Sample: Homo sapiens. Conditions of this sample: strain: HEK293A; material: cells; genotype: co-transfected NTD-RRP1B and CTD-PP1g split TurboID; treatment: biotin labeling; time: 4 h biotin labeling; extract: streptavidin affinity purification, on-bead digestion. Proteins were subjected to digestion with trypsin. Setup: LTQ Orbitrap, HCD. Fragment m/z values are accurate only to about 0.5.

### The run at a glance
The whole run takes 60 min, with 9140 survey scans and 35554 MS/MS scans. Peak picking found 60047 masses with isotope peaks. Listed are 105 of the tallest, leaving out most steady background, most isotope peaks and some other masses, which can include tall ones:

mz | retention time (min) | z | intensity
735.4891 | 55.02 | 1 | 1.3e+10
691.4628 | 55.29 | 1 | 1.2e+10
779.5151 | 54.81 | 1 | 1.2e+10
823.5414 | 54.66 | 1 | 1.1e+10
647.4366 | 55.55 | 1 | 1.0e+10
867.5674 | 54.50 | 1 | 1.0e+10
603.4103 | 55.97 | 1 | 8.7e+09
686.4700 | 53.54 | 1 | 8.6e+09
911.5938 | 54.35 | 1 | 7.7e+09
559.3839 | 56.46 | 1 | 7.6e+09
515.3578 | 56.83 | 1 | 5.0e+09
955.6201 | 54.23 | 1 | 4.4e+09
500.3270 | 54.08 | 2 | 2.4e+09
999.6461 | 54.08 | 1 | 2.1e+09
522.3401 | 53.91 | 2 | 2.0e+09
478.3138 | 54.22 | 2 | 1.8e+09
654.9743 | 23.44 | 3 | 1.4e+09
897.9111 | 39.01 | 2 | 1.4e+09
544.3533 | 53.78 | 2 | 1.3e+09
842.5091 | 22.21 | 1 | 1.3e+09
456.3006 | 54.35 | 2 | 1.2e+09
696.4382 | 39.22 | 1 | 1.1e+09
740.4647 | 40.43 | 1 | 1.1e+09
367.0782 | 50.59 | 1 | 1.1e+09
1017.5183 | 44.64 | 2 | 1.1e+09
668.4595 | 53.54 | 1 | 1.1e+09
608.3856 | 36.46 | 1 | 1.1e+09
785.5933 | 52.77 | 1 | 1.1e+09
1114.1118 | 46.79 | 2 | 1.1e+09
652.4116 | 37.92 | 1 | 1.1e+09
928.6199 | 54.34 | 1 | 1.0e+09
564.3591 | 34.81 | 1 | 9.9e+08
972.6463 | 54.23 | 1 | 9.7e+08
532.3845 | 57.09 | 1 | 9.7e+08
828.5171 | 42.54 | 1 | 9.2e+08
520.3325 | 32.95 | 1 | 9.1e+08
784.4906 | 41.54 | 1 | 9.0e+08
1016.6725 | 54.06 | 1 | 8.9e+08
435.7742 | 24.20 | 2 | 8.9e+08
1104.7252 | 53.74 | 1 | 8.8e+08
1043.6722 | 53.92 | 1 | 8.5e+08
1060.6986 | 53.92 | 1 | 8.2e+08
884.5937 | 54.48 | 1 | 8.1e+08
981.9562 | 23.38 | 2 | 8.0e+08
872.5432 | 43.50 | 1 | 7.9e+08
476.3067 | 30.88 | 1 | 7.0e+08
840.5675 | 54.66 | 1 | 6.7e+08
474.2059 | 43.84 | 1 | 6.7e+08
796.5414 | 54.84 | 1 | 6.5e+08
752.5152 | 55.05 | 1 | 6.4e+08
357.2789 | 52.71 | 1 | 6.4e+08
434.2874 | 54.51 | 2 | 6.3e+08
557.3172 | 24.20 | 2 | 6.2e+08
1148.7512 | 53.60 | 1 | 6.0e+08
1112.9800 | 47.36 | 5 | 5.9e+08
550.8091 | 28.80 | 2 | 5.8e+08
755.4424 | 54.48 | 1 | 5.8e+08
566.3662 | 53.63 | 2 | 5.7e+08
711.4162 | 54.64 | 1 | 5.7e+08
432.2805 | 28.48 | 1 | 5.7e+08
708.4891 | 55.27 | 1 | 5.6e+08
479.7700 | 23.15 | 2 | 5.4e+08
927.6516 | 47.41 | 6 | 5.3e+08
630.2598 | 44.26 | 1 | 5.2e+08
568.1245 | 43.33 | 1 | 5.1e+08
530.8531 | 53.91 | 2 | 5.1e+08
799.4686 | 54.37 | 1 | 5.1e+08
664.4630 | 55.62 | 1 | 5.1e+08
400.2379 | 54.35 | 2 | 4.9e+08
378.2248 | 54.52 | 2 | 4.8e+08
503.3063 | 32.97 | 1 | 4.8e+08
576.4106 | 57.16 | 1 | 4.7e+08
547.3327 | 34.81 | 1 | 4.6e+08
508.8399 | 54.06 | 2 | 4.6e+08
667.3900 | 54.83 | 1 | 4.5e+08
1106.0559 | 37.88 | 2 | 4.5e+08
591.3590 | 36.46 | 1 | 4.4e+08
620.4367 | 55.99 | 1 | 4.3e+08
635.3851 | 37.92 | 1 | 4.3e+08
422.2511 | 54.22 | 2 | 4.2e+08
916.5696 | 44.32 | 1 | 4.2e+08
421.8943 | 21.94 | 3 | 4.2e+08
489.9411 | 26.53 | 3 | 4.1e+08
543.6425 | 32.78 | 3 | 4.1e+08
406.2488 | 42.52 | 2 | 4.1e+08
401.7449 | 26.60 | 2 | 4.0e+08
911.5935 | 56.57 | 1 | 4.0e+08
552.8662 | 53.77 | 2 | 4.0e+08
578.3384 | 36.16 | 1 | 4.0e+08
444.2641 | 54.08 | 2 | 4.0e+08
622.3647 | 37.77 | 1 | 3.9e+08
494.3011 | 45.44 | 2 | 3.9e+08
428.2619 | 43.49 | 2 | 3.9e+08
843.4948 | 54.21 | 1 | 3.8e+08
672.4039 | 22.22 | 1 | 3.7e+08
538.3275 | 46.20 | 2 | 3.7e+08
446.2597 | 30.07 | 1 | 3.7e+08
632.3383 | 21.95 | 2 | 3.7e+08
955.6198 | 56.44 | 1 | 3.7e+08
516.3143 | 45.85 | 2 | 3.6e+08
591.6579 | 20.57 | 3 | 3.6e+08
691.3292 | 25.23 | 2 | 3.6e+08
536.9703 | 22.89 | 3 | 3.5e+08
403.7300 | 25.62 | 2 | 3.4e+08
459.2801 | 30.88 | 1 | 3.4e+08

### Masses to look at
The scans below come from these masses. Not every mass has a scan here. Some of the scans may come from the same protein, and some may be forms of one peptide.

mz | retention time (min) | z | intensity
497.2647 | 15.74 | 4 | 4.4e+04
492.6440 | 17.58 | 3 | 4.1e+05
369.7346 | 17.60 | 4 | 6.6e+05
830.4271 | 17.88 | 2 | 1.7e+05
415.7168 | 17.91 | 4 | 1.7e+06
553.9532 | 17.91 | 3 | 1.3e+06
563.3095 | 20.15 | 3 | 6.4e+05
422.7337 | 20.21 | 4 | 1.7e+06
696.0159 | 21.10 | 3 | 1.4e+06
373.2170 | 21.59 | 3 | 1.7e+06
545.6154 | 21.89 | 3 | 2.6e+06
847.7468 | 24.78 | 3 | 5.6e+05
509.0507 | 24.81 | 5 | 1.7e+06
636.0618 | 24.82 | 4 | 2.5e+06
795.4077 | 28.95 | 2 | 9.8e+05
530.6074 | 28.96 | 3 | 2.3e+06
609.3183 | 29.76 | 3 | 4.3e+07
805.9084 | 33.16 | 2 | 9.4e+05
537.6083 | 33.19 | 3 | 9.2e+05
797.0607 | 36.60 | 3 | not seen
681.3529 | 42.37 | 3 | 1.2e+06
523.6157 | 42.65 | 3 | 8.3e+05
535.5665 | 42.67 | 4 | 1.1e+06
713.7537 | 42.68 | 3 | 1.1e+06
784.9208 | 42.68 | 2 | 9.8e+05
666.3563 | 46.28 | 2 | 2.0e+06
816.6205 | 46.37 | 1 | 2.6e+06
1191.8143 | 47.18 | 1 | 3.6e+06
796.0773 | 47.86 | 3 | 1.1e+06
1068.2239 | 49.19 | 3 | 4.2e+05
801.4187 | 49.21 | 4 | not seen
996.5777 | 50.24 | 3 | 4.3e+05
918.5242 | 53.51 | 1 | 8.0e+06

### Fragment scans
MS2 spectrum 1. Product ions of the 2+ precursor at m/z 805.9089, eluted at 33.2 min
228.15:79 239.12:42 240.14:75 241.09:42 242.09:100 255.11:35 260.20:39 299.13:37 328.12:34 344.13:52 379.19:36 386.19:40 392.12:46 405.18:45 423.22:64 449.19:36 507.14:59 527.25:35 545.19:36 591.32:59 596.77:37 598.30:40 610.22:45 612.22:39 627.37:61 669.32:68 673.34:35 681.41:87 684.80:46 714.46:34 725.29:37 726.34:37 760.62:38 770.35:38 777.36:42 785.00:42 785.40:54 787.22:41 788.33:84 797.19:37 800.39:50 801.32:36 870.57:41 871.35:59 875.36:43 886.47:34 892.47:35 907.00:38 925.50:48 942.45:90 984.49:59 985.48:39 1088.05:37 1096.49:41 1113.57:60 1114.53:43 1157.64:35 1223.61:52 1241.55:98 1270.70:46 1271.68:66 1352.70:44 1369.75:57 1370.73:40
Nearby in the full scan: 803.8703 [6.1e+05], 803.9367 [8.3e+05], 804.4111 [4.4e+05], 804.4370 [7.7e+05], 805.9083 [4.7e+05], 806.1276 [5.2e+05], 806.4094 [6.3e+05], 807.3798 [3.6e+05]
Assigned peaks: b3 at 242.09 | y10 at 1241.55 | b9 at 942.45 | y5 at 669.32 | y3 at 423.22 | b6 at 627.37 | y9 at 1113.57 | y7 at 871.35 | y8 at 984.49 | y11 at 1369.75 | y3-18 at 405.18 | y9 iso1 at 1114.53 | y11 iso1 at 1370.73 | y8 iso1 at 985.48 | y2 at 260.20 | y13^2+ at 770.35 | precursor-18^2+ at 797.19
Best candidate: AAVQKELSDMDYLK
Posterior probability: 99%

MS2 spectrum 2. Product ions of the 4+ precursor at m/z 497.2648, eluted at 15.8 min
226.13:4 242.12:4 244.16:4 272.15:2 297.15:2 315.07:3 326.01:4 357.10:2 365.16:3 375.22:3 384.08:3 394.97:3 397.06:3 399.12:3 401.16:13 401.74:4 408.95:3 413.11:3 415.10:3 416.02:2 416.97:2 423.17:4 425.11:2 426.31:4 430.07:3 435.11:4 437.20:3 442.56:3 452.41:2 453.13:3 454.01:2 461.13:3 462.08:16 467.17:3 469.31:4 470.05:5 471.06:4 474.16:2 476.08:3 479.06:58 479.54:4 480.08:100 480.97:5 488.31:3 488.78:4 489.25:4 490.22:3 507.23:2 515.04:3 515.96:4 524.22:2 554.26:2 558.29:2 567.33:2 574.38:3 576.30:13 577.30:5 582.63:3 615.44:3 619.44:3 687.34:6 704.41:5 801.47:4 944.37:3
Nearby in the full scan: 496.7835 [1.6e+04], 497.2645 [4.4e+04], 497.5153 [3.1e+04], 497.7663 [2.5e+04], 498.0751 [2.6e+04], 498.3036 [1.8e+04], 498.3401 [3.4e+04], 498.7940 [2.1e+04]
Assigned peaks: b9^2+ at 479.06 | y5 at 576.30 | y7^2+ at 401.16 | y5 iso1 at 577.30 | y6 at 704.41 | b2 at 242.12 | y7 at 801.47 | y2-18 at 244.16 | y4 at 489.25 | y5-18 at 558.29
Best candidate: LQASNVTNKNDPKSINSR
Posterior probability: 99%

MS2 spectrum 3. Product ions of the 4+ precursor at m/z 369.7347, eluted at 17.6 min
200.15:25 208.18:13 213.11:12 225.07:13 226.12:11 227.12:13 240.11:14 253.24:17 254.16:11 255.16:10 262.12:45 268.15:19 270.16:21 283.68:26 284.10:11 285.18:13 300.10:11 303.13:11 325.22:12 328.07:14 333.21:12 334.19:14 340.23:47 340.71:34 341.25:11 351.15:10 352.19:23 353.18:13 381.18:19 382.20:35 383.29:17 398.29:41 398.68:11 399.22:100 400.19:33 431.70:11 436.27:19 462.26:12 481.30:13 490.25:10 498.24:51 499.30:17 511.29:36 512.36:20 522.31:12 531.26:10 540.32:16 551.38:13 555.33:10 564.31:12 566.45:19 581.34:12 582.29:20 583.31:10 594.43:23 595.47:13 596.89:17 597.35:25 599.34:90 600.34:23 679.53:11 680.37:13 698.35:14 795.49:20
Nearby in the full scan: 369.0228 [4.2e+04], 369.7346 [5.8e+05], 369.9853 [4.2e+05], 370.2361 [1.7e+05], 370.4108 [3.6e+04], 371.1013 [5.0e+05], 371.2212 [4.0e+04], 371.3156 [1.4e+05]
Assigned peaks: y3 at 399.22 | y5 at 599.34 | y4 at 498.24 | y2 at 262.12 | y7^2+ at 398.29 | y3-17 at 382.20 | y3 iso1 at 400.19 | y5 iso1 at 600.34 | y7 at 795.49 | y5-17 at 582.29 | y10^2+ at 596.89 | y4 iso1 at 499.30 | y9^2+ at 540.32 | y6 at 698.35 | y8^2+ at 462.26 | y5-18 at 581.34 | y5-17 iso1 at 583.31
Best candidate: GLIIRKPVTVHSR
Posterior probability: 99%

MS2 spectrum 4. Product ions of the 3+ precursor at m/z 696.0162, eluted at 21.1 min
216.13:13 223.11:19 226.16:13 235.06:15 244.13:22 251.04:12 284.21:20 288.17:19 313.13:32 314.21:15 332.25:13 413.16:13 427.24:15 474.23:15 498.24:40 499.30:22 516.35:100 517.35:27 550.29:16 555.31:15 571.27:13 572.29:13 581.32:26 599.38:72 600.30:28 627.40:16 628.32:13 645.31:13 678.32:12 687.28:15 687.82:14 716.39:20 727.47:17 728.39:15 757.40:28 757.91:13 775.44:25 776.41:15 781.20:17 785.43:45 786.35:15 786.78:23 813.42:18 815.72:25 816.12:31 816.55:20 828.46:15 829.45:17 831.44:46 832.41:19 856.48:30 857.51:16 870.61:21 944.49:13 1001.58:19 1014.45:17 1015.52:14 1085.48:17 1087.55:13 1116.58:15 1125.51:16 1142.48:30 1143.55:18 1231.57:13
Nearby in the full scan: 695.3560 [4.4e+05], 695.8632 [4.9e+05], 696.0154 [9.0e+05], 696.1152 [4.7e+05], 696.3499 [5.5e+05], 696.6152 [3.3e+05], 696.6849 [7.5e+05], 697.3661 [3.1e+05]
Assigned peaks: y5 at 516.35 | b6 at 599.38 | y8 at 831.44 | b7 at 785.43 | b5 at 498.24 | b8 at 856.48 | b11 at 1142.48 | a7 at 757.40 | b6 iso1 at 600.30 | y5 iso1 at 517.35 | b6-18 at 581.32 | y7 at 716.39 | y8 iso1 at 832.41 | y10 at 1001.58 | b11 iso1 at 1143.55 | y8-18 at 813.42 | b10 at 1085.48 | b8 iso1 at 857.51 | y6-18 at 627.40 | y11 at 1116.58 | b7 iso1 at 786.35 | b4 at 427.24 | a8 at 828.46 | y6 at 645.31 | y3 at 332.25 | y9 at 944.49
Best candidate: RAQAATWANDGLDAEPSKGK
Posterior probability: 99%

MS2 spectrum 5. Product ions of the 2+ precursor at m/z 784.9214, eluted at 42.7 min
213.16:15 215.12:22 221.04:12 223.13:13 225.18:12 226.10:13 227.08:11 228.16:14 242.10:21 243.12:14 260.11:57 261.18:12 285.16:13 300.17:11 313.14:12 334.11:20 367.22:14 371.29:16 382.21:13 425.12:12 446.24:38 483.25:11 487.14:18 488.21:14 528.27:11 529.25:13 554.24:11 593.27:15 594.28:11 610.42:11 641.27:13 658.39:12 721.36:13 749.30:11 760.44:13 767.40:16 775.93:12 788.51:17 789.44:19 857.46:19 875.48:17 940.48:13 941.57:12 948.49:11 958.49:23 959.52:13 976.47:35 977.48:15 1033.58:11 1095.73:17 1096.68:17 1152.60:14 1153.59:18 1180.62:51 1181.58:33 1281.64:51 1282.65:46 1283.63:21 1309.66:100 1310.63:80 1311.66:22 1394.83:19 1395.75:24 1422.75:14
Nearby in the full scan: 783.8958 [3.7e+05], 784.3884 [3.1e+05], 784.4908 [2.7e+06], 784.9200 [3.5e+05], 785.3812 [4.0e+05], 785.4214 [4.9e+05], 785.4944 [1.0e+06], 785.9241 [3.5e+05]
Assigned peaks: b11 at 1309.66 | b11 iso1 at 1310.63 | y2 at 260.11 | a11 at 1281.64 | b10 at 1180.62 | y4 at 446.24 | b8 at 976.47 | b10 iso1 at 1181.58 | b8-18 at 958.49 | a2 at 215.12 | y2-18 at 242.10 | b7-18 at 857.46 | y10-17 at 1153.59 | b7 at 875.48 | b6 at 788.51 | a3 or y3-18 at 371.29 | y5 at 593.27 | b8 iso1 at 977.48 | b2 at 243.12 | y10-18 or a10 at 1152.60 | b12 at 1422.75 | b5 at 641.27 | b3-17 at 382.21 | a6 at 760.44 | b2-18 at 225.18 | precursor-18^2+ at 775.93 | b4 at 528.27 | a8 at 948.49
Best candidate: EIRELFSTFGELK
Posterior probability: 98%

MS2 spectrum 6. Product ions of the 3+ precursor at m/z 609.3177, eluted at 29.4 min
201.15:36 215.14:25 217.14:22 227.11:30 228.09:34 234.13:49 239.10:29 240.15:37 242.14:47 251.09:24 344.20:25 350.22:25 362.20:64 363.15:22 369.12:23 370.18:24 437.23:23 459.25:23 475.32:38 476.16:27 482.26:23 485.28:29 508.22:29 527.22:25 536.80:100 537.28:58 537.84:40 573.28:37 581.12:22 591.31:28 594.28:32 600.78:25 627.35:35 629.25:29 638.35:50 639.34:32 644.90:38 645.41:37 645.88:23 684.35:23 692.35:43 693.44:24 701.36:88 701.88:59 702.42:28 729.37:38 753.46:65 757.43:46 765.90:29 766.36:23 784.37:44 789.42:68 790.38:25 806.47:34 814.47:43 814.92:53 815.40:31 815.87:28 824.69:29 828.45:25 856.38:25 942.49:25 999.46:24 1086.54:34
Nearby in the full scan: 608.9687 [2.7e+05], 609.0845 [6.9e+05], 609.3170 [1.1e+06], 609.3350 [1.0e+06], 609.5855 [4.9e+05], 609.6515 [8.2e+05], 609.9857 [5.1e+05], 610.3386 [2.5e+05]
Against scan 1, the neutral mass is about 215.13 Da heavier. Shared peaks include scan 1's b3, b6 and b9. Moved by the same mass: that scan's y2 to 475.32 (y4 here), y3 to 638.35 (y5 here), y7 to 1086.54 (y9 here).
Assigned peaks: y6 at 753.46 | y3 at 362.20 | b10^2+ at 537.28 | y5 at 638.35 | y2 at 234.13 | b3 at 242.14 | y4 at 475.32 | y12^2+ at 729.37 | b6 at 627.35 | y9 at 1086.54 | y10-18^2+ at 591.31 | y10^2+ at 600.78 | y3-18 at 344.20 | b9 at 942.49 | b4 at 370.18 | y8 at 999.46 | y2-17 at 217.14 | y3 iso1 at 363.15
Best candidate: AAVQKELSDMDYLKSK
Posterior probability: 99%

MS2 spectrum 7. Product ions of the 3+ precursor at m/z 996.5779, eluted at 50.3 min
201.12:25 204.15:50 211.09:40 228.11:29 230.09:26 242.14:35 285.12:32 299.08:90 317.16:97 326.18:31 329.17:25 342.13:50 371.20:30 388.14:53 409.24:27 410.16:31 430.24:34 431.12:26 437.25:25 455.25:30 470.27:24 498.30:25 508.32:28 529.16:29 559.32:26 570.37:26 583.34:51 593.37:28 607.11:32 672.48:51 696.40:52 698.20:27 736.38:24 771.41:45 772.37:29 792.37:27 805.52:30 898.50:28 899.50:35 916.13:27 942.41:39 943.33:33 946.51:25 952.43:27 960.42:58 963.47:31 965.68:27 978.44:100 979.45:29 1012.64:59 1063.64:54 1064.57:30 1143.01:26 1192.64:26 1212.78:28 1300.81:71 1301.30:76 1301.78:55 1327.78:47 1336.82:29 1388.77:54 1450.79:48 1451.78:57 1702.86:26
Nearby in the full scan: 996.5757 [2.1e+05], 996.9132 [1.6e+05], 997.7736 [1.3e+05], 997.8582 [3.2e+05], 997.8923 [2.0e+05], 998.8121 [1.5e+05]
Assigned peaks: y3 or b3 at 317.16 | b3-18 or y3-18 at 299.08 | y24^2+ at 1300.81 | y9 at 1012.64 | b4 at 388.14 | y6 at 672.48 | y2 at 204.15 | y27^2+ or b14 at 1450.79 | y12 at 1327.78 | y7 at 771.41 | y8 at 899.50 | y4 at 430.24 | y11^2+ at 607.11 | y7 iso1 at 772.37 | y17^2+ at 898.50 | y11 at 1212.78 | y5 at 559.32 | b11 at 1192.64 | y16^3+ or a6 at 570.37
Best candidate: STQAPLIIRPDSGNPLDTVLKVLEILGK
Posterior probability: 99%

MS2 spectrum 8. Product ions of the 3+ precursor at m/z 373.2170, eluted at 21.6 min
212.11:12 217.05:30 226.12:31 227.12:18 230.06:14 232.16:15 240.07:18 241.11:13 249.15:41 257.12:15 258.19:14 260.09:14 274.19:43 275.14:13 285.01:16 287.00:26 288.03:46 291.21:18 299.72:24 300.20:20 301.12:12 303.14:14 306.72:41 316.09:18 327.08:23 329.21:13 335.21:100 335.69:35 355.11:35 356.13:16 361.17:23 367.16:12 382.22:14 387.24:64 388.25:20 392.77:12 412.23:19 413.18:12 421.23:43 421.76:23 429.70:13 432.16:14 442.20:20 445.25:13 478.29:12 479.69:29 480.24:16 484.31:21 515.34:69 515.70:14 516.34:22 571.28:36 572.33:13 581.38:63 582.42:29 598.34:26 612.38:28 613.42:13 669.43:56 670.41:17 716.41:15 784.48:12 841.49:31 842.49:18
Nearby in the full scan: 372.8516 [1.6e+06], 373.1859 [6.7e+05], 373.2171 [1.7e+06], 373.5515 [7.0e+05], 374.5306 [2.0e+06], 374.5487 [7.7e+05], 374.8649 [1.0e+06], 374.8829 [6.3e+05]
Assigned peaks: y6^2+ at 335.21 | y4 at 515.34 | y3 at 387.24 | y6 at 669.43 | y2 at 274.19 | y8^2+ at 421.23 | y5^2+ at 306.72 | a2 at 249.15 | y8 at 841.49 | y5 at 612.38 | y3 iso1 at 388.25 | y8 iso1 at 842.49 | y6 iso1 at 670.41 | y2-17 at 257.12 | y5 iso1 at 613.42 | y7 at 784.48 | y7^2+ at 392.77
Best candidate: YLGDGPKLVR
Posterior probability: 99%

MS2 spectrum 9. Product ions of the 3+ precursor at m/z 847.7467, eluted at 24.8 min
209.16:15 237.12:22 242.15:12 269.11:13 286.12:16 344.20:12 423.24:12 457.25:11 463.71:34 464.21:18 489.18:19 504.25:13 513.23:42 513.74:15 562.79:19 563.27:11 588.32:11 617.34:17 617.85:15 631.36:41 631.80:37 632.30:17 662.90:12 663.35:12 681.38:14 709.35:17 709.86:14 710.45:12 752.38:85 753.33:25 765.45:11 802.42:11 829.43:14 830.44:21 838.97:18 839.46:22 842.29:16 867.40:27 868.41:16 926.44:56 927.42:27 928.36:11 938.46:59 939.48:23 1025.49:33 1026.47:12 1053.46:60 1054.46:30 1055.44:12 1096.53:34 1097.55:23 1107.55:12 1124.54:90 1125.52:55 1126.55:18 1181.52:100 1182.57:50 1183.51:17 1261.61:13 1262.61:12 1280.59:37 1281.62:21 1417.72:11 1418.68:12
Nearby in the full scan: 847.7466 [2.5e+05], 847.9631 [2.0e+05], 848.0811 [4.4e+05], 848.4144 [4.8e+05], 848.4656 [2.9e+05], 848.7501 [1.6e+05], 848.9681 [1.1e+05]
Assigned peaks: y11 at 1181.52 | b10 at 1124.54 | y7 at 752.38 | y10 at 1053.46 | y9 at 938.46 | b8 at 926.44 | b10 iso1 at 1125.52 | y11 iso1 at 1182.57 | b9^2+ at 513.23 | b11^2+ at 631.36 | y12 at 1280.59 | a10 at 1096.53 | b8^2+ at 463.71 | b9 at 1025.49 | y10 iso1 at 1054.46 | b8 iso1 at 927.42 | y8 at 867.40 | y7 iso1 at 753.33 | y12 iso1 at 1281.62 | b10^2+ at 562.79 | y13^2+ at 709.35 | y8 iso1 at 868.41 | b2 at 286.12 | b2-17 at 269.11 | b11 at 1261.61 | b3 at 423.24 | b9 iso1 at 1026.47 | b10-17 at 1107.55 | b11 iso1 at 1262.61 | y13 iso1 at 1418.68 | y13 at 1417.72 | b14^2+ at 802.42
Best candidate: ERHPGSFDVVHVKDAN(deam)GNSFATR
Posterior probability: 85%

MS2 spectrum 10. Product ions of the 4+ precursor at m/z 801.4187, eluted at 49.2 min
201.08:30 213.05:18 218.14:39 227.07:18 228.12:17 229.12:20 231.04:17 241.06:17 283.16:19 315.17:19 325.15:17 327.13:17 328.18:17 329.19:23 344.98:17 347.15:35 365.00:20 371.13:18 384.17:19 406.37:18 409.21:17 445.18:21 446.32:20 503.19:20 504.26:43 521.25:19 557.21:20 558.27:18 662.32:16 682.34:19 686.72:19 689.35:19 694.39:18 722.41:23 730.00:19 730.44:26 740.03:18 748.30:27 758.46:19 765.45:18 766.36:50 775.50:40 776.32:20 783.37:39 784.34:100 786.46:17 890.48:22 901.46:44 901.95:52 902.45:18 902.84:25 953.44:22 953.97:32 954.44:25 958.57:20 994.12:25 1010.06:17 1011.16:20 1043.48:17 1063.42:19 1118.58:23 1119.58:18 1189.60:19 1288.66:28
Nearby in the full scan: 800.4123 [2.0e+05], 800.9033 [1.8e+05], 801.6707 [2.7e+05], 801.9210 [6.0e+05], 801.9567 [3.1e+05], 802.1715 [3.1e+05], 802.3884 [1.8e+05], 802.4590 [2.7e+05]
Assigned peaks: b21^3+ at 784.34 | y16^2+ at 901.95 | b7 at 775.50 | y2 at 218.14 | y3 at 347.15 | y2-17 at 201.08 | b12 at 1288.66 | b10 at 1118.58 | y3-18 at 329.19 | b7 iso1 at 776.32 | b3 at 315.17 | y13^2+ at 730.00 | y7 at 689.35 | a5 at 521.25 | a11 at 1189.60 | y14^2+ at 786.46 | b6 at 662.32
Best candidate: AKDFSLILDDVAITELSFSREYTAAVEAK
Posterior probability: 99%

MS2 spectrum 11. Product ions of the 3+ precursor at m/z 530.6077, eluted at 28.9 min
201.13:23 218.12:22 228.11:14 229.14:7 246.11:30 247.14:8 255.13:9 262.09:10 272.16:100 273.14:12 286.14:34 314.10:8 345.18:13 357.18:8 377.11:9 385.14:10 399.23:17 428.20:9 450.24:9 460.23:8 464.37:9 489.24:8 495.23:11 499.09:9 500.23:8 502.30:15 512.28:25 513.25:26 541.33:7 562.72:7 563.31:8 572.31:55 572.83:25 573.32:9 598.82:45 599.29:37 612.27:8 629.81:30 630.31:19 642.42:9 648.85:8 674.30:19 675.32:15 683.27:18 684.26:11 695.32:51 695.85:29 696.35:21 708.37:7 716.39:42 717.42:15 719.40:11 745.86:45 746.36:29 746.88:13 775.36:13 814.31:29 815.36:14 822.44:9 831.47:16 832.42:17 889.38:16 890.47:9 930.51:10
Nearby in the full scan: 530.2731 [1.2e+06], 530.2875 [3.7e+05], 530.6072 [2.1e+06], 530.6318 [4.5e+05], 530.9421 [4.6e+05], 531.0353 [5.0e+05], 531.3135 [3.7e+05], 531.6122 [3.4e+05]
Assigned peaks: y11^2+ at 572.31 | y13^2+ at 695.32 | y14^2+ at 745.86 | y7 at 716.39 | b12-18^2+ at 599.29 | y12^2+ at 629.81 | b2 at 201.13 | y8 at 831.47 | y7 iso1 at 717.42 | y9 at 930.51 | y2 at 262.09 | y6-17 or b6-18 at 642.42 | y4 at 489.24 | b3-18 at 314.10 | b14^2+ at 708.37
Best candidate: VTMDGRVN(deam)GGLNLSR
Posterior probability: 95%

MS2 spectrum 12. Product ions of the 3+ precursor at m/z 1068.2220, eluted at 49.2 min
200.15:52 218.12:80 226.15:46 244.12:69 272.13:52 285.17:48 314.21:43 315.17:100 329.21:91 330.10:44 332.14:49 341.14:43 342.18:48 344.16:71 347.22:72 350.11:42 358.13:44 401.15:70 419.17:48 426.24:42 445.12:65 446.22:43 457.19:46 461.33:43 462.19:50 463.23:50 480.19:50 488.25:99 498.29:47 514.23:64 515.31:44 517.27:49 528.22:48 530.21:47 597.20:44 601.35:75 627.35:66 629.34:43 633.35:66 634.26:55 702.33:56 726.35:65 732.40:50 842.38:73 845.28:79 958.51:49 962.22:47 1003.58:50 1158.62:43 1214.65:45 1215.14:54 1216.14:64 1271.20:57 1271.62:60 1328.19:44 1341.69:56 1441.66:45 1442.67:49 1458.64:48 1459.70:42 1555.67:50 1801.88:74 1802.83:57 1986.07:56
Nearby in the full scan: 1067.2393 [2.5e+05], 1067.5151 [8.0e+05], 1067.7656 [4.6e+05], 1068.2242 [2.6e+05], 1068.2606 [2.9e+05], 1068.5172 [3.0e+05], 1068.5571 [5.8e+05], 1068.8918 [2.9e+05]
Same neutral mass as scan 10, in a different charge state and at about the same time. Shared peaks include that scan's b3, y2 and y3.
Assigned peaks: b3 at 315.17 | y2 at 218.12 | y16^3+ at 601.35 | y16 at 1801.88 | y3 at 347.22 | y23^2+ at 1271.20 | y16 iso1 at 1802.83 | y18 at 1986.07 | b2 at 200.15 | b4 at 462.19 | b9 at 1003.58 | y5 at 517.27 | y13 at 1458.64 | y22^2+ at 1214.65 | y24^2+ at 1328.19 | y4 at 446.22 | y13 iso1 at 1459.70
Best candidate: AKDFSLILDDVAITELSFSREYTAAVEAK
Posterior probability: 99%

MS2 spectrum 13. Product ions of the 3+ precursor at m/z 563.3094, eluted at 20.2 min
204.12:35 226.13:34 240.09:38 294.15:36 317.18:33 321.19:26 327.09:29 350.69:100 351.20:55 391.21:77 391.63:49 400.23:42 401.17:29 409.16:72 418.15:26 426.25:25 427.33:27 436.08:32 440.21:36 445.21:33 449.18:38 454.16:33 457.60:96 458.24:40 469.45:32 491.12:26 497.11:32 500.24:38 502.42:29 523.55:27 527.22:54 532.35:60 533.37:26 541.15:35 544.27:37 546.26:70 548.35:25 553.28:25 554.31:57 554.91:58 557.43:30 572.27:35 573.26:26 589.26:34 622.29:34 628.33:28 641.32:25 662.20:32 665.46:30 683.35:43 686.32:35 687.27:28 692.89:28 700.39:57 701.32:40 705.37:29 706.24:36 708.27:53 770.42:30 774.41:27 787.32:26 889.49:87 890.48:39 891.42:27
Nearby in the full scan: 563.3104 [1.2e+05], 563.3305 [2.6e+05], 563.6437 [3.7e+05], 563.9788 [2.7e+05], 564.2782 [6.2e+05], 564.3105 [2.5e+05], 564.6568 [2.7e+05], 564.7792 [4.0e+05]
Assigned peaks: b5^2+ at 350.69 | y8 at 889.49 | b3 at 409.16 | y5 at 532.35 | b5 at 700.39 | b6^2+ at 400.23 | y8 iso1 at 890.48 | b2 at 294.15 | b11^2+ at 686.32 | b4 at 572.27 | y2 at 204.12 | b10^2+ at 622.29 | y3 at 317.18 | y4 or y8^2+ at 445.21 | precursor-18^3+ at 557.43 | y7 at 774.41 | y4-18 or y11^3+ at 427.33 | y5 iso1 at 533.37
Best candidate: HRDYKVDLESKLGK
Posterior probability: 99%

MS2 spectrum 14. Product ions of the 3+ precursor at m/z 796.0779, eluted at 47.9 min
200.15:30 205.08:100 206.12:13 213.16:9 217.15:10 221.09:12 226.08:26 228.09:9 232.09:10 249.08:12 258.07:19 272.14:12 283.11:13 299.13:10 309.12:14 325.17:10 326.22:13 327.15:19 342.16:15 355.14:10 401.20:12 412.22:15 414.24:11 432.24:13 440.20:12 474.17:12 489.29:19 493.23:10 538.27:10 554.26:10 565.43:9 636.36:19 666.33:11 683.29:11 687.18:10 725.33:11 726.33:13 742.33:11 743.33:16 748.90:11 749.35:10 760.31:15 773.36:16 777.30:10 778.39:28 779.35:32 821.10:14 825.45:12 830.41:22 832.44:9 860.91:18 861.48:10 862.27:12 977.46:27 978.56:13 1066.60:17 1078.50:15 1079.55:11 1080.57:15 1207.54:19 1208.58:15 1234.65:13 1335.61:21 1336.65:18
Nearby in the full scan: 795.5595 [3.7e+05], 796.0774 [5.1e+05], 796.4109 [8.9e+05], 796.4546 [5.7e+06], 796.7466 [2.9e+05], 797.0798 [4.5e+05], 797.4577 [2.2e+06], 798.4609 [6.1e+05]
Assigned peaks: b15^2+ at 779.35 | a2 at 200.15 | y9 at 977.46 | y8 at 830.41 | y11 at 1207.54 | y3-18 at 327.15 | y6 at 636.36 | y5 at 489.29 | y16^2+ at 860.91 | y7 at 773.36 | y10 at 1078.50 | y11 iso1 at 1208.58 | y9 iso1 at 978.56 | y4 at 432.24 | y13^2+ at 725.33 | y4-18 at 414.24 | y10 iso1 at 1079.55 | b6 at 554.26 | b3 at 325.17 | y2 at 232.09 | b2 at 228.09
Best candidate: NLPAGTLAAQLQ(deam)ETFGHFGSLGR
Posterior probability: 65%
Next best: NLPAGTLAAQ(deam)LQETFGHFGSLGR, probability 20%; N(deam)LPAGTLAAQLQETFGHFGSLGR, probability 5%

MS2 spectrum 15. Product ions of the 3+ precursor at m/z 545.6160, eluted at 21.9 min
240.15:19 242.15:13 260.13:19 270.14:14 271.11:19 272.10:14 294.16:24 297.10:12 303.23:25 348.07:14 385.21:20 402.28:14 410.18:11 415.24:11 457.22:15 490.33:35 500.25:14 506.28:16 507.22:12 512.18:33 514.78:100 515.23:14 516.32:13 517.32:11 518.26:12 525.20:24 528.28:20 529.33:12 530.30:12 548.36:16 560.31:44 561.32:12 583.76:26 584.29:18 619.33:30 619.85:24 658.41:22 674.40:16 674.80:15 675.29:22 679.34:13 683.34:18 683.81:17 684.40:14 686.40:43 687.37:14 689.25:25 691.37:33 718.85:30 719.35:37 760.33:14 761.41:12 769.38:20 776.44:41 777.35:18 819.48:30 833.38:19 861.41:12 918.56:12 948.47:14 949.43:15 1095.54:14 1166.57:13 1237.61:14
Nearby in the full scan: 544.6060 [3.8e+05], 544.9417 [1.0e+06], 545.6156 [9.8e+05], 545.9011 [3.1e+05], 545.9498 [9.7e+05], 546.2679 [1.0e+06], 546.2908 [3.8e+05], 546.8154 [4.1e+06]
Assigned peaks: y4 at 560.31 | y12^2+ at 719.35 | y5 at 691.37 | y13^3+ at 512.18 | y6 at 819.48 | y10^2+ at 619.33 | y9^2+ at 583.76 | y2 at 303.23 | y11^2+ at 683.34 | y5-17 or y11-18^2+ at 674.40 | y8^2+ at 548.36 | y8 at 1095.54 | y10 at 1237.61 | y7 at 948.47 | b3 at 270.14 | y9 at 1166.57 | a3 at 242.15 | y4 iso1 at 561.32 | y3-17 at 415.24
Best candidate: TPAQAAFEKMQEKR
Posterior probability: 99%

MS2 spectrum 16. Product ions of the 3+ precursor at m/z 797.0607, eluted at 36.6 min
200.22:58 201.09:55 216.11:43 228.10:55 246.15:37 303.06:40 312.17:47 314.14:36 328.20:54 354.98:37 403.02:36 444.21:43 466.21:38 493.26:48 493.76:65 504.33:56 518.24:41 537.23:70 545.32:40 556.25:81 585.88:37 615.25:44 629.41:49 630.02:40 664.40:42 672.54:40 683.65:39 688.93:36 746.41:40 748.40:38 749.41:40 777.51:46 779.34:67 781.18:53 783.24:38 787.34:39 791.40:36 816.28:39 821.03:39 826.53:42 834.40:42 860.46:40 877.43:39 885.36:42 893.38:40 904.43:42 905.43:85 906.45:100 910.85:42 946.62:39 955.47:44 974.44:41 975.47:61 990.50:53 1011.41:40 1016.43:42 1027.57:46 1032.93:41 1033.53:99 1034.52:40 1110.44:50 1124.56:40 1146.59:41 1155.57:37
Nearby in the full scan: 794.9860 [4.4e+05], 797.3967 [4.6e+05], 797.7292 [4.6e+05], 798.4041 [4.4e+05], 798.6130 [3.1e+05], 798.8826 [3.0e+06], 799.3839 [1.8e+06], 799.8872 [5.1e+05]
Assigned peaks: nothing assigned
Best candidate: unidentified

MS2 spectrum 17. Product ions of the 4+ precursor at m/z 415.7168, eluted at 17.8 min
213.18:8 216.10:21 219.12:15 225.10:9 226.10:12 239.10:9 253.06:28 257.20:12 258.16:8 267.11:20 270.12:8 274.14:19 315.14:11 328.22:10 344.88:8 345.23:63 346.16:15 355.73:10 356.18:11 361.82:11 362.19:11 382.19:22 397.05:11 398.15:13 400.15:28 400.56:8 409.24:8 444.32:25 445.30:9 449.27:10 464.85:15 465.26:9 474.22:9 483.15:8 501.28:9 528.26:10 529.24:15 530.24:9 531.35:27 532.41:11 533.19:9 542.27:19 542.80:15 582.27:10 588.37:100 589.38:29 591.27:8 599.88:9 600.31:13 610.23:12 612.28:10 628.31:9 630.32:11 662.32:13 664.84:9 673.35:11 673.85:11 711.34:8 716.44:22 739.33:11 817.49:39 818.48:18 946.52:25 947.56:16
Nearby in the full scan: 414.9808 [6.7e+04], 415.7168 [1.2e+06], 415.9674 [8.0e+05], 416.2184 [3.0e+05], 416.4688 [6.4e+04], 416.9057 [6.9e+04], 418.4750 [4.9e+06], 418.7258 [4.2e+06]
Assigned peaks: y6 at 588.37 | y3 at 345.23 | y8 at 817.49 | y6 iso1 at 589.38 | y5 at 531.35 | y4 at 444.32 | y9 at 946.52 | y7 at 716.44 | b2 at 216.10 | y2 at 274.14 | y10^2+ at 542.27 | y8 iso1 at 818.48 | y9 iso1 at 947.56 | y2-17 at 257.20 | y5 iso1 at 532.41 | y12^2+ at 673.35 | b3 at 315.14 | y3-17 at 328.22 | y4 iso1 at 445.30 | y11^2+ or b11-18^2+ at 599.88 | y8^2+ at 409.24
Best candidate: SQVFDHETKGSVAVR
Posterior probability: 99%

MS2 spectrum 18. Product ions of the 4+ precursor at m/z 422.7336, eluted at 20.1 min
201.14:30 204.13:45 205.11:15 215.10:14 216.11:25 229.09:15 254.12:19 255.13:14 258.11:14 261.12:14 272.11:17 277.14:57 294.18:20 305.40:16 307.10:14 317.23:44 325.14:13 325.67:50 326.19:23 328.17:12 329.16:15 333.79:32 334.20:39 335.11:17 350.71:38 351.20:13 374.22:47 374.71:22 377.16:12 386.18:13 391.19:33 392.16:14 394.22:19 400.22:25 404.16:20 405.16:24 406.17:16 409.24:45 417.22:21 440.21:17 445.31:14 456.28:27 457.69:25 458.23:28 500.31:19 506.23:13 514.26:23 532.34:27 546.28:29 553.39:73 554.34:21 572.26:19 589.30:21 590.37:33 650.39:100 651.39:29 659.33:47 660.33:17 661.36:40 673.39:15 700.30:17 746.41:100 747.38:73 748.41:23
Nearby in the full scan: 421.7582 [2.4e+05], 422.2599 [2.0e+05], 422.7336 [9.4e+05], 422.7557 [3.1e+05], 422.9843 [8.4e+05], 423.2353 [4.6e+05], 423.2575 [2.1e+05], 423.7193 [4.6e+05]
Same neutral mass as scan 13, at another charge and at about the same time. Shared peaks include scan 13's b3, b4, b5, b5^2+, b6^2+, y2, y3 and y5.
Assigned peaks: b2-17 at 277.14 | b3 at 409.24 | y2 at 204.13 | y3 at 317.23 | y6 at 661.36 | b5^2+ at 350.71 | b3-18 at 391.19 | y5 at 532.34 | b6^2+ at 400.22 | b7^2+ at 457.69 | b8^2+ or y5-18 at 514.26 | b2 at 294.18 | b4 at 572.26 | b5 at 700.30 | y4 at 445.31
Best candidate: HRDYKVDLESKLGK
Posterior probability: 99%

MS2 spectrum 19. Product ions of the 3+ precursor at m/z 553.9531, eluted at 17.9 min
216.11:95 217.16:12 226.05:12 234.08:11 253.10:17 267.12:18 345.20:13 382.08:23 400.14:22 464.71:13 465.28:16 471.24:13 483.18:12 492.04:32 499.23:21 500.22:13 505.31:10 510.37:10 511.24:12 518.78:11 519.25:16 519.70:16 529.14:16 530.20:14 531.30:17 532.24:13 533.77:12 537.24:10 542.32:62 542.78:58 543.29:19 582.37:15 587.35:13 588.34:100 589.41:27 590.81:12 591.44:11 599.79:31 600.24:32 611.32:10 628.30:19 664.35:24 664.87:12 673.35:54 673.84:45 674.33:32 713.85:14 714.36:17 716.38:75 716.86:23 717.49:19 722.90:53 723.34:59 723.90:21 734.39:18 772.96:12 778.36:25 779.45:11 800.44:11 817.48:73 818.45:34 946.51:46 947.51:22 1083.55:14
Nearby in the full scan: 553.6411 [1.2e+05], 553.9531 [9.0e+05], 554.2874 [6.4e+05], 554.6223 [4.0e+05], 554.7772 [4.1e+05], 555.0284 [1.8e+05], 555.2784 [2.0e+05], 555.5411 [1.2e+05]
The same neutral mass as scan 17, in a different charge state and at about the same time. Recurring here: that scan's y3, y5, y6, y7, y8, y9, y10^2+ and y12^2+.
Assigned peaks: y6 at 588.34 | b2 at 216.11 | y7 at 716.38 | y8 at 817.48 | y10^2+ at 542.32 | y13^2+ at 723.34 | y12^2+ at 673.35 | y9 at 946.51 | y8 iso1 at 818.45 | y11^2+ at 599.79 | y6 iso1 at 589.41 | y9 iso1 at 947.51 | b14-18^2+ at 734.39 | y5 at 531.30 | b6 at 714.36 | y10 at 1083.55 | y3 at 345.20 | y8-17 at 800.44 | b9^2+ at 537.24
Best candidate: SQVFDHETKGSVAVR
Posterior probability: 99%

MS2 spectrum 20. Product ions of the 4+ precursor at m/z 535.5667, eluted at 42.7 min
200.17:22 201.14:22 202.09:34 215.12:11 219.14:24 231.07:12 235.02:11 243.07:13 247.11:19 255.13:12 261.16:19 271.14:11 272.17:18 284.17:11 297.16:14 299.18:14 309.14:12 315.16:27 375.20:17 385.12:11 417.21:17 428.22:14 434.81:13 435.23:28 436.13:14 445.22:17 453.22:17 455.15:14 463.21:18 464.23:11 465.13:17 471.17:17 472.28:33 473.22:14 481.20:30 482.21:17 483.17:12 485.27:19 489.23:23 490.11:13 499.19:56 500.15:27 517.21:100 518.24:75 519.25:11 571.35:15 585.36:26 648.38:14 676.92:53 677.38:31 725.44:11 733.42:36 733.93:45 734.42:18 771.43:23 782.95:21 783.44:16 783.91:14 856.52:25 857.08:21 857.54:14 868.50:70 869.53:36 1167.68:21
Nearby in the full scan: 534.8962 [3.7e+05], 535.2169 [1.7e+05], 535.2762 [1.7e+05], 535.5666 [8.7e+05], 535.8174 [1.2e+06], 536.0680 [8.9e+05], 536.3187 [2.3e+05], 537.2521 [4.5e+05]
Assigned peaks: y7 at 868.50 | y12^2+ at 676.92 | y13^2+ at 733.93 | y7 iso1 at 869.53 | y4 at 472.28 | b3 at 315.16 | y5 at 585.36 | y15^2+ at 856.52 | y6 at 771.43 | y14^2+ at 782.95 | y10 at 1167.68 | y2 at 272.17 | y4 iso1 at 473.22 | b4 at 428.22 | b3-18 at 297.16 | y11^2+ at 648.38 | y7^2+ at 434.81 | y2-17 at 255.13 | y3 at 385.12
Best candidate: LSNIFVIGKGNKPWISLPR
Posterior probability: 99%

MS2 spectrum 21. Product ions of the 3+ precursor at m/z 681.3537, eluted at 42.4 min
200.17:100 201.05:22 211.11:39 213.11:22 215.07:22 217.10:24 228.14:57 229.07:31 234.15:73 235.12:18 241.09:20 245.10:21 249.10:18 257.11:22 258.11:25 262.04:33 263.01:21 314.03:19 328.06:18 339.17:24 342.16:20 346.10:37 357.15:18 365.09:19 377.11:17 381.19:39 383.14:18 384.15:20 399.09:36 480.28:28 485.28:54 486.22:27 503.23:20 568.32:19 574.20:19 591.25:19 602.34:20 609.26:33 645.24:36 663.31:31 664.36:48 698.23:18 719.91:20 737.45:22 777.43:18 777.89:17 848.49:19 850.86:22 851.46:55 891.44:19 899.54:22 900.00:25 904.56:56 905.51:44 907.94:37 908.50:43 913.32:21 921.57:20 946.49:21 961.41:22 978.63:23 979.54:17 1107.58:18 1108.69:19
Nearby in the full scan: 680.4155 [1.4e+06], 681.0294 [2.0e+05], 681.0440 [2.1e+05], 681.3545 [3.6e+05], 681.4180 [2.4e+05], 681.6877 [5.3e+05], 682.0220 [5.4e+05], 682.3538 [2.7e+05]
Assigned peaks: a2 at 200.17 | y2 at 234.15 | b2 at 228.14 | y3 at 381.19 | b2-17 at 211.11 | y15^2+ at 907.94 | y5 at 609.26 | y4 at 480.28 | y2-17 at 217.10 | y8 at 978.63 | y14^2+ at 850.86 | y6 at 737.45 | y12^2+ at 719.91 | b3 at 342.16 | y9 at 1107.58 | y13^2+ at 777.43 | y8 iso1 at 979.54
Best candidate: NLNFDTTEEKLKEVFSK
Posterior probability: 99%

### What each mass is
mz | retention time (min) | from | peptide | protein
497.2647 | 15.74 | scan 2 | LQASNVTNKNDPKSINSR | RALY
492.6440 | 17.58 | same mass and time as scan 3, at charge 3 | GLIIRKPVTVHSR | RPL19
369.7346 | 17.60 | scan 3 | GLIIRKPVTVHSR | RPL19
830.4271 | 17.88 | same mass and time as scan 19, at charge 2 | SQVFDHETKGSVAVR | RBM19
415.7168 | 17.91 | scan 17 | SQVFDHETKGSVAVR | RBM19
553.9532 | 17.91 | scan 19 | SQVFDHETKGSVAVR | RBM19
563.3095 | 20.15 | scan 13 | HRDYKVDLESKLGK | ZMAT2
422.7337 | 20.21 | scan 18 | HRDYKVDLESKLGK | ZMAT2
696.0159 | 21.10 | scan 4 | RAQAATWANDGLDAEPSKGK | RBM19
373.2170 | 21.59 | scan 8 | YLGDGPKLVR | PSMC1
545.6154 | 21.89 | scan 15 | TPAQAAFEKMQEKR | FAM32A
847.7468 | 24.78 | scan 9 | ERHPGSFDVVHVKDAN(deam)GNSFATR | RPS4X (or a close relative)
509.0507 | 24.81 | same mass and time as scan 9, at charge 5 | ERHPGSFDVVHVKDAN(deam)GNSFATR | RPS4X (or a close relative)
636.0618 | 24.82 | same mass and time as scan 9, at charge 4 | ERHPGSFDVVHVKDAN(deam)GNSFATR | RPS4X (or a close relative)
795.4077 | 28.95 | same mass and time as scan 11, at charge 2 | VTMDGRVN(deam)GGLNLSR | PPM1G
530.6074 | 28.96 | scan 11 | VTMDGRVN(deam)GGLNLSR | PPM1G
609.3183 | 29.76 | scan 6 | AAVQKELSDMDYLKSK | RBM19
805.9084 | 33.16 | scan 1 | AAVQKELSDMDYLK | RBM19
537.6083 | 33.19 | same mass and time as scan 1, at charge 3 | AAVQKELSDMDYLK | RBM19
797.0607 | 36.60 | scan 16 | not assigned | -
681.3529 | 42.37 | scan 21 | NLNFDTTEEKLKEVFSK | RBM19
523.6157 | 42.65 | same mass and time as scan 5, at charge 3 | EIRELFSTFGELK | RBM19
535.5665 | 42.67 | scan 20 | LSNIFVIGKGNKPWISLPR | RPS4X
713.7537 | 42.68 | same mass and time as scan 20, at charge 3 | LSNIFVIGKGNKPWISLPR | RPS4X
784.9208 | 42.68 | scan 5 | EIRELFSTFGELK | RBM19
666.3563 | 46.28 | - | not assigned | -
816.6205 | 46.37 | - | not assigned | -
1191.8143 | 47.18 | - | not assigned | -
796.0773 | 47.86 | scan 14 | NLPAGTLAAQLQ(deam)ETFGHFGSLGR (site uncertain) | RBM19
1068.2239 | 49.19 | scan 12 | AKDFSLILDDVAITELSFSREYTAAVEAK | PHB2
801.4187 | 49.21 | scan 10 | AKDFSLILDDVAITELSFSREYTAAVEAK | PHB2
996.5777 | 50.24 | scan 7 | STQAPLIIRPDSGNPLDTVLKVLEILGK | NAMPT
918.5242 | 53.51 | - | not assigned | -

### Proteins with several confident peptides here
- Scans 1, 4, 5, 6, 14, 17, 19 and 21: 7 peptides of Probable RNA-binding protein 19 (RBM19, Q9Y4C8). These scans cover residues 143-162, 199-214, 537-551, 593-615, 736-752 and 847-859 of its 960 residues.
- Scans 9 and 20: 2 peptides of Small ribosomal subunit protein eS4, X isoform (RPS4X, P62701). These scans cover residues 199-240 of its 263 residues. 1 of the peptides could also come from a close relative.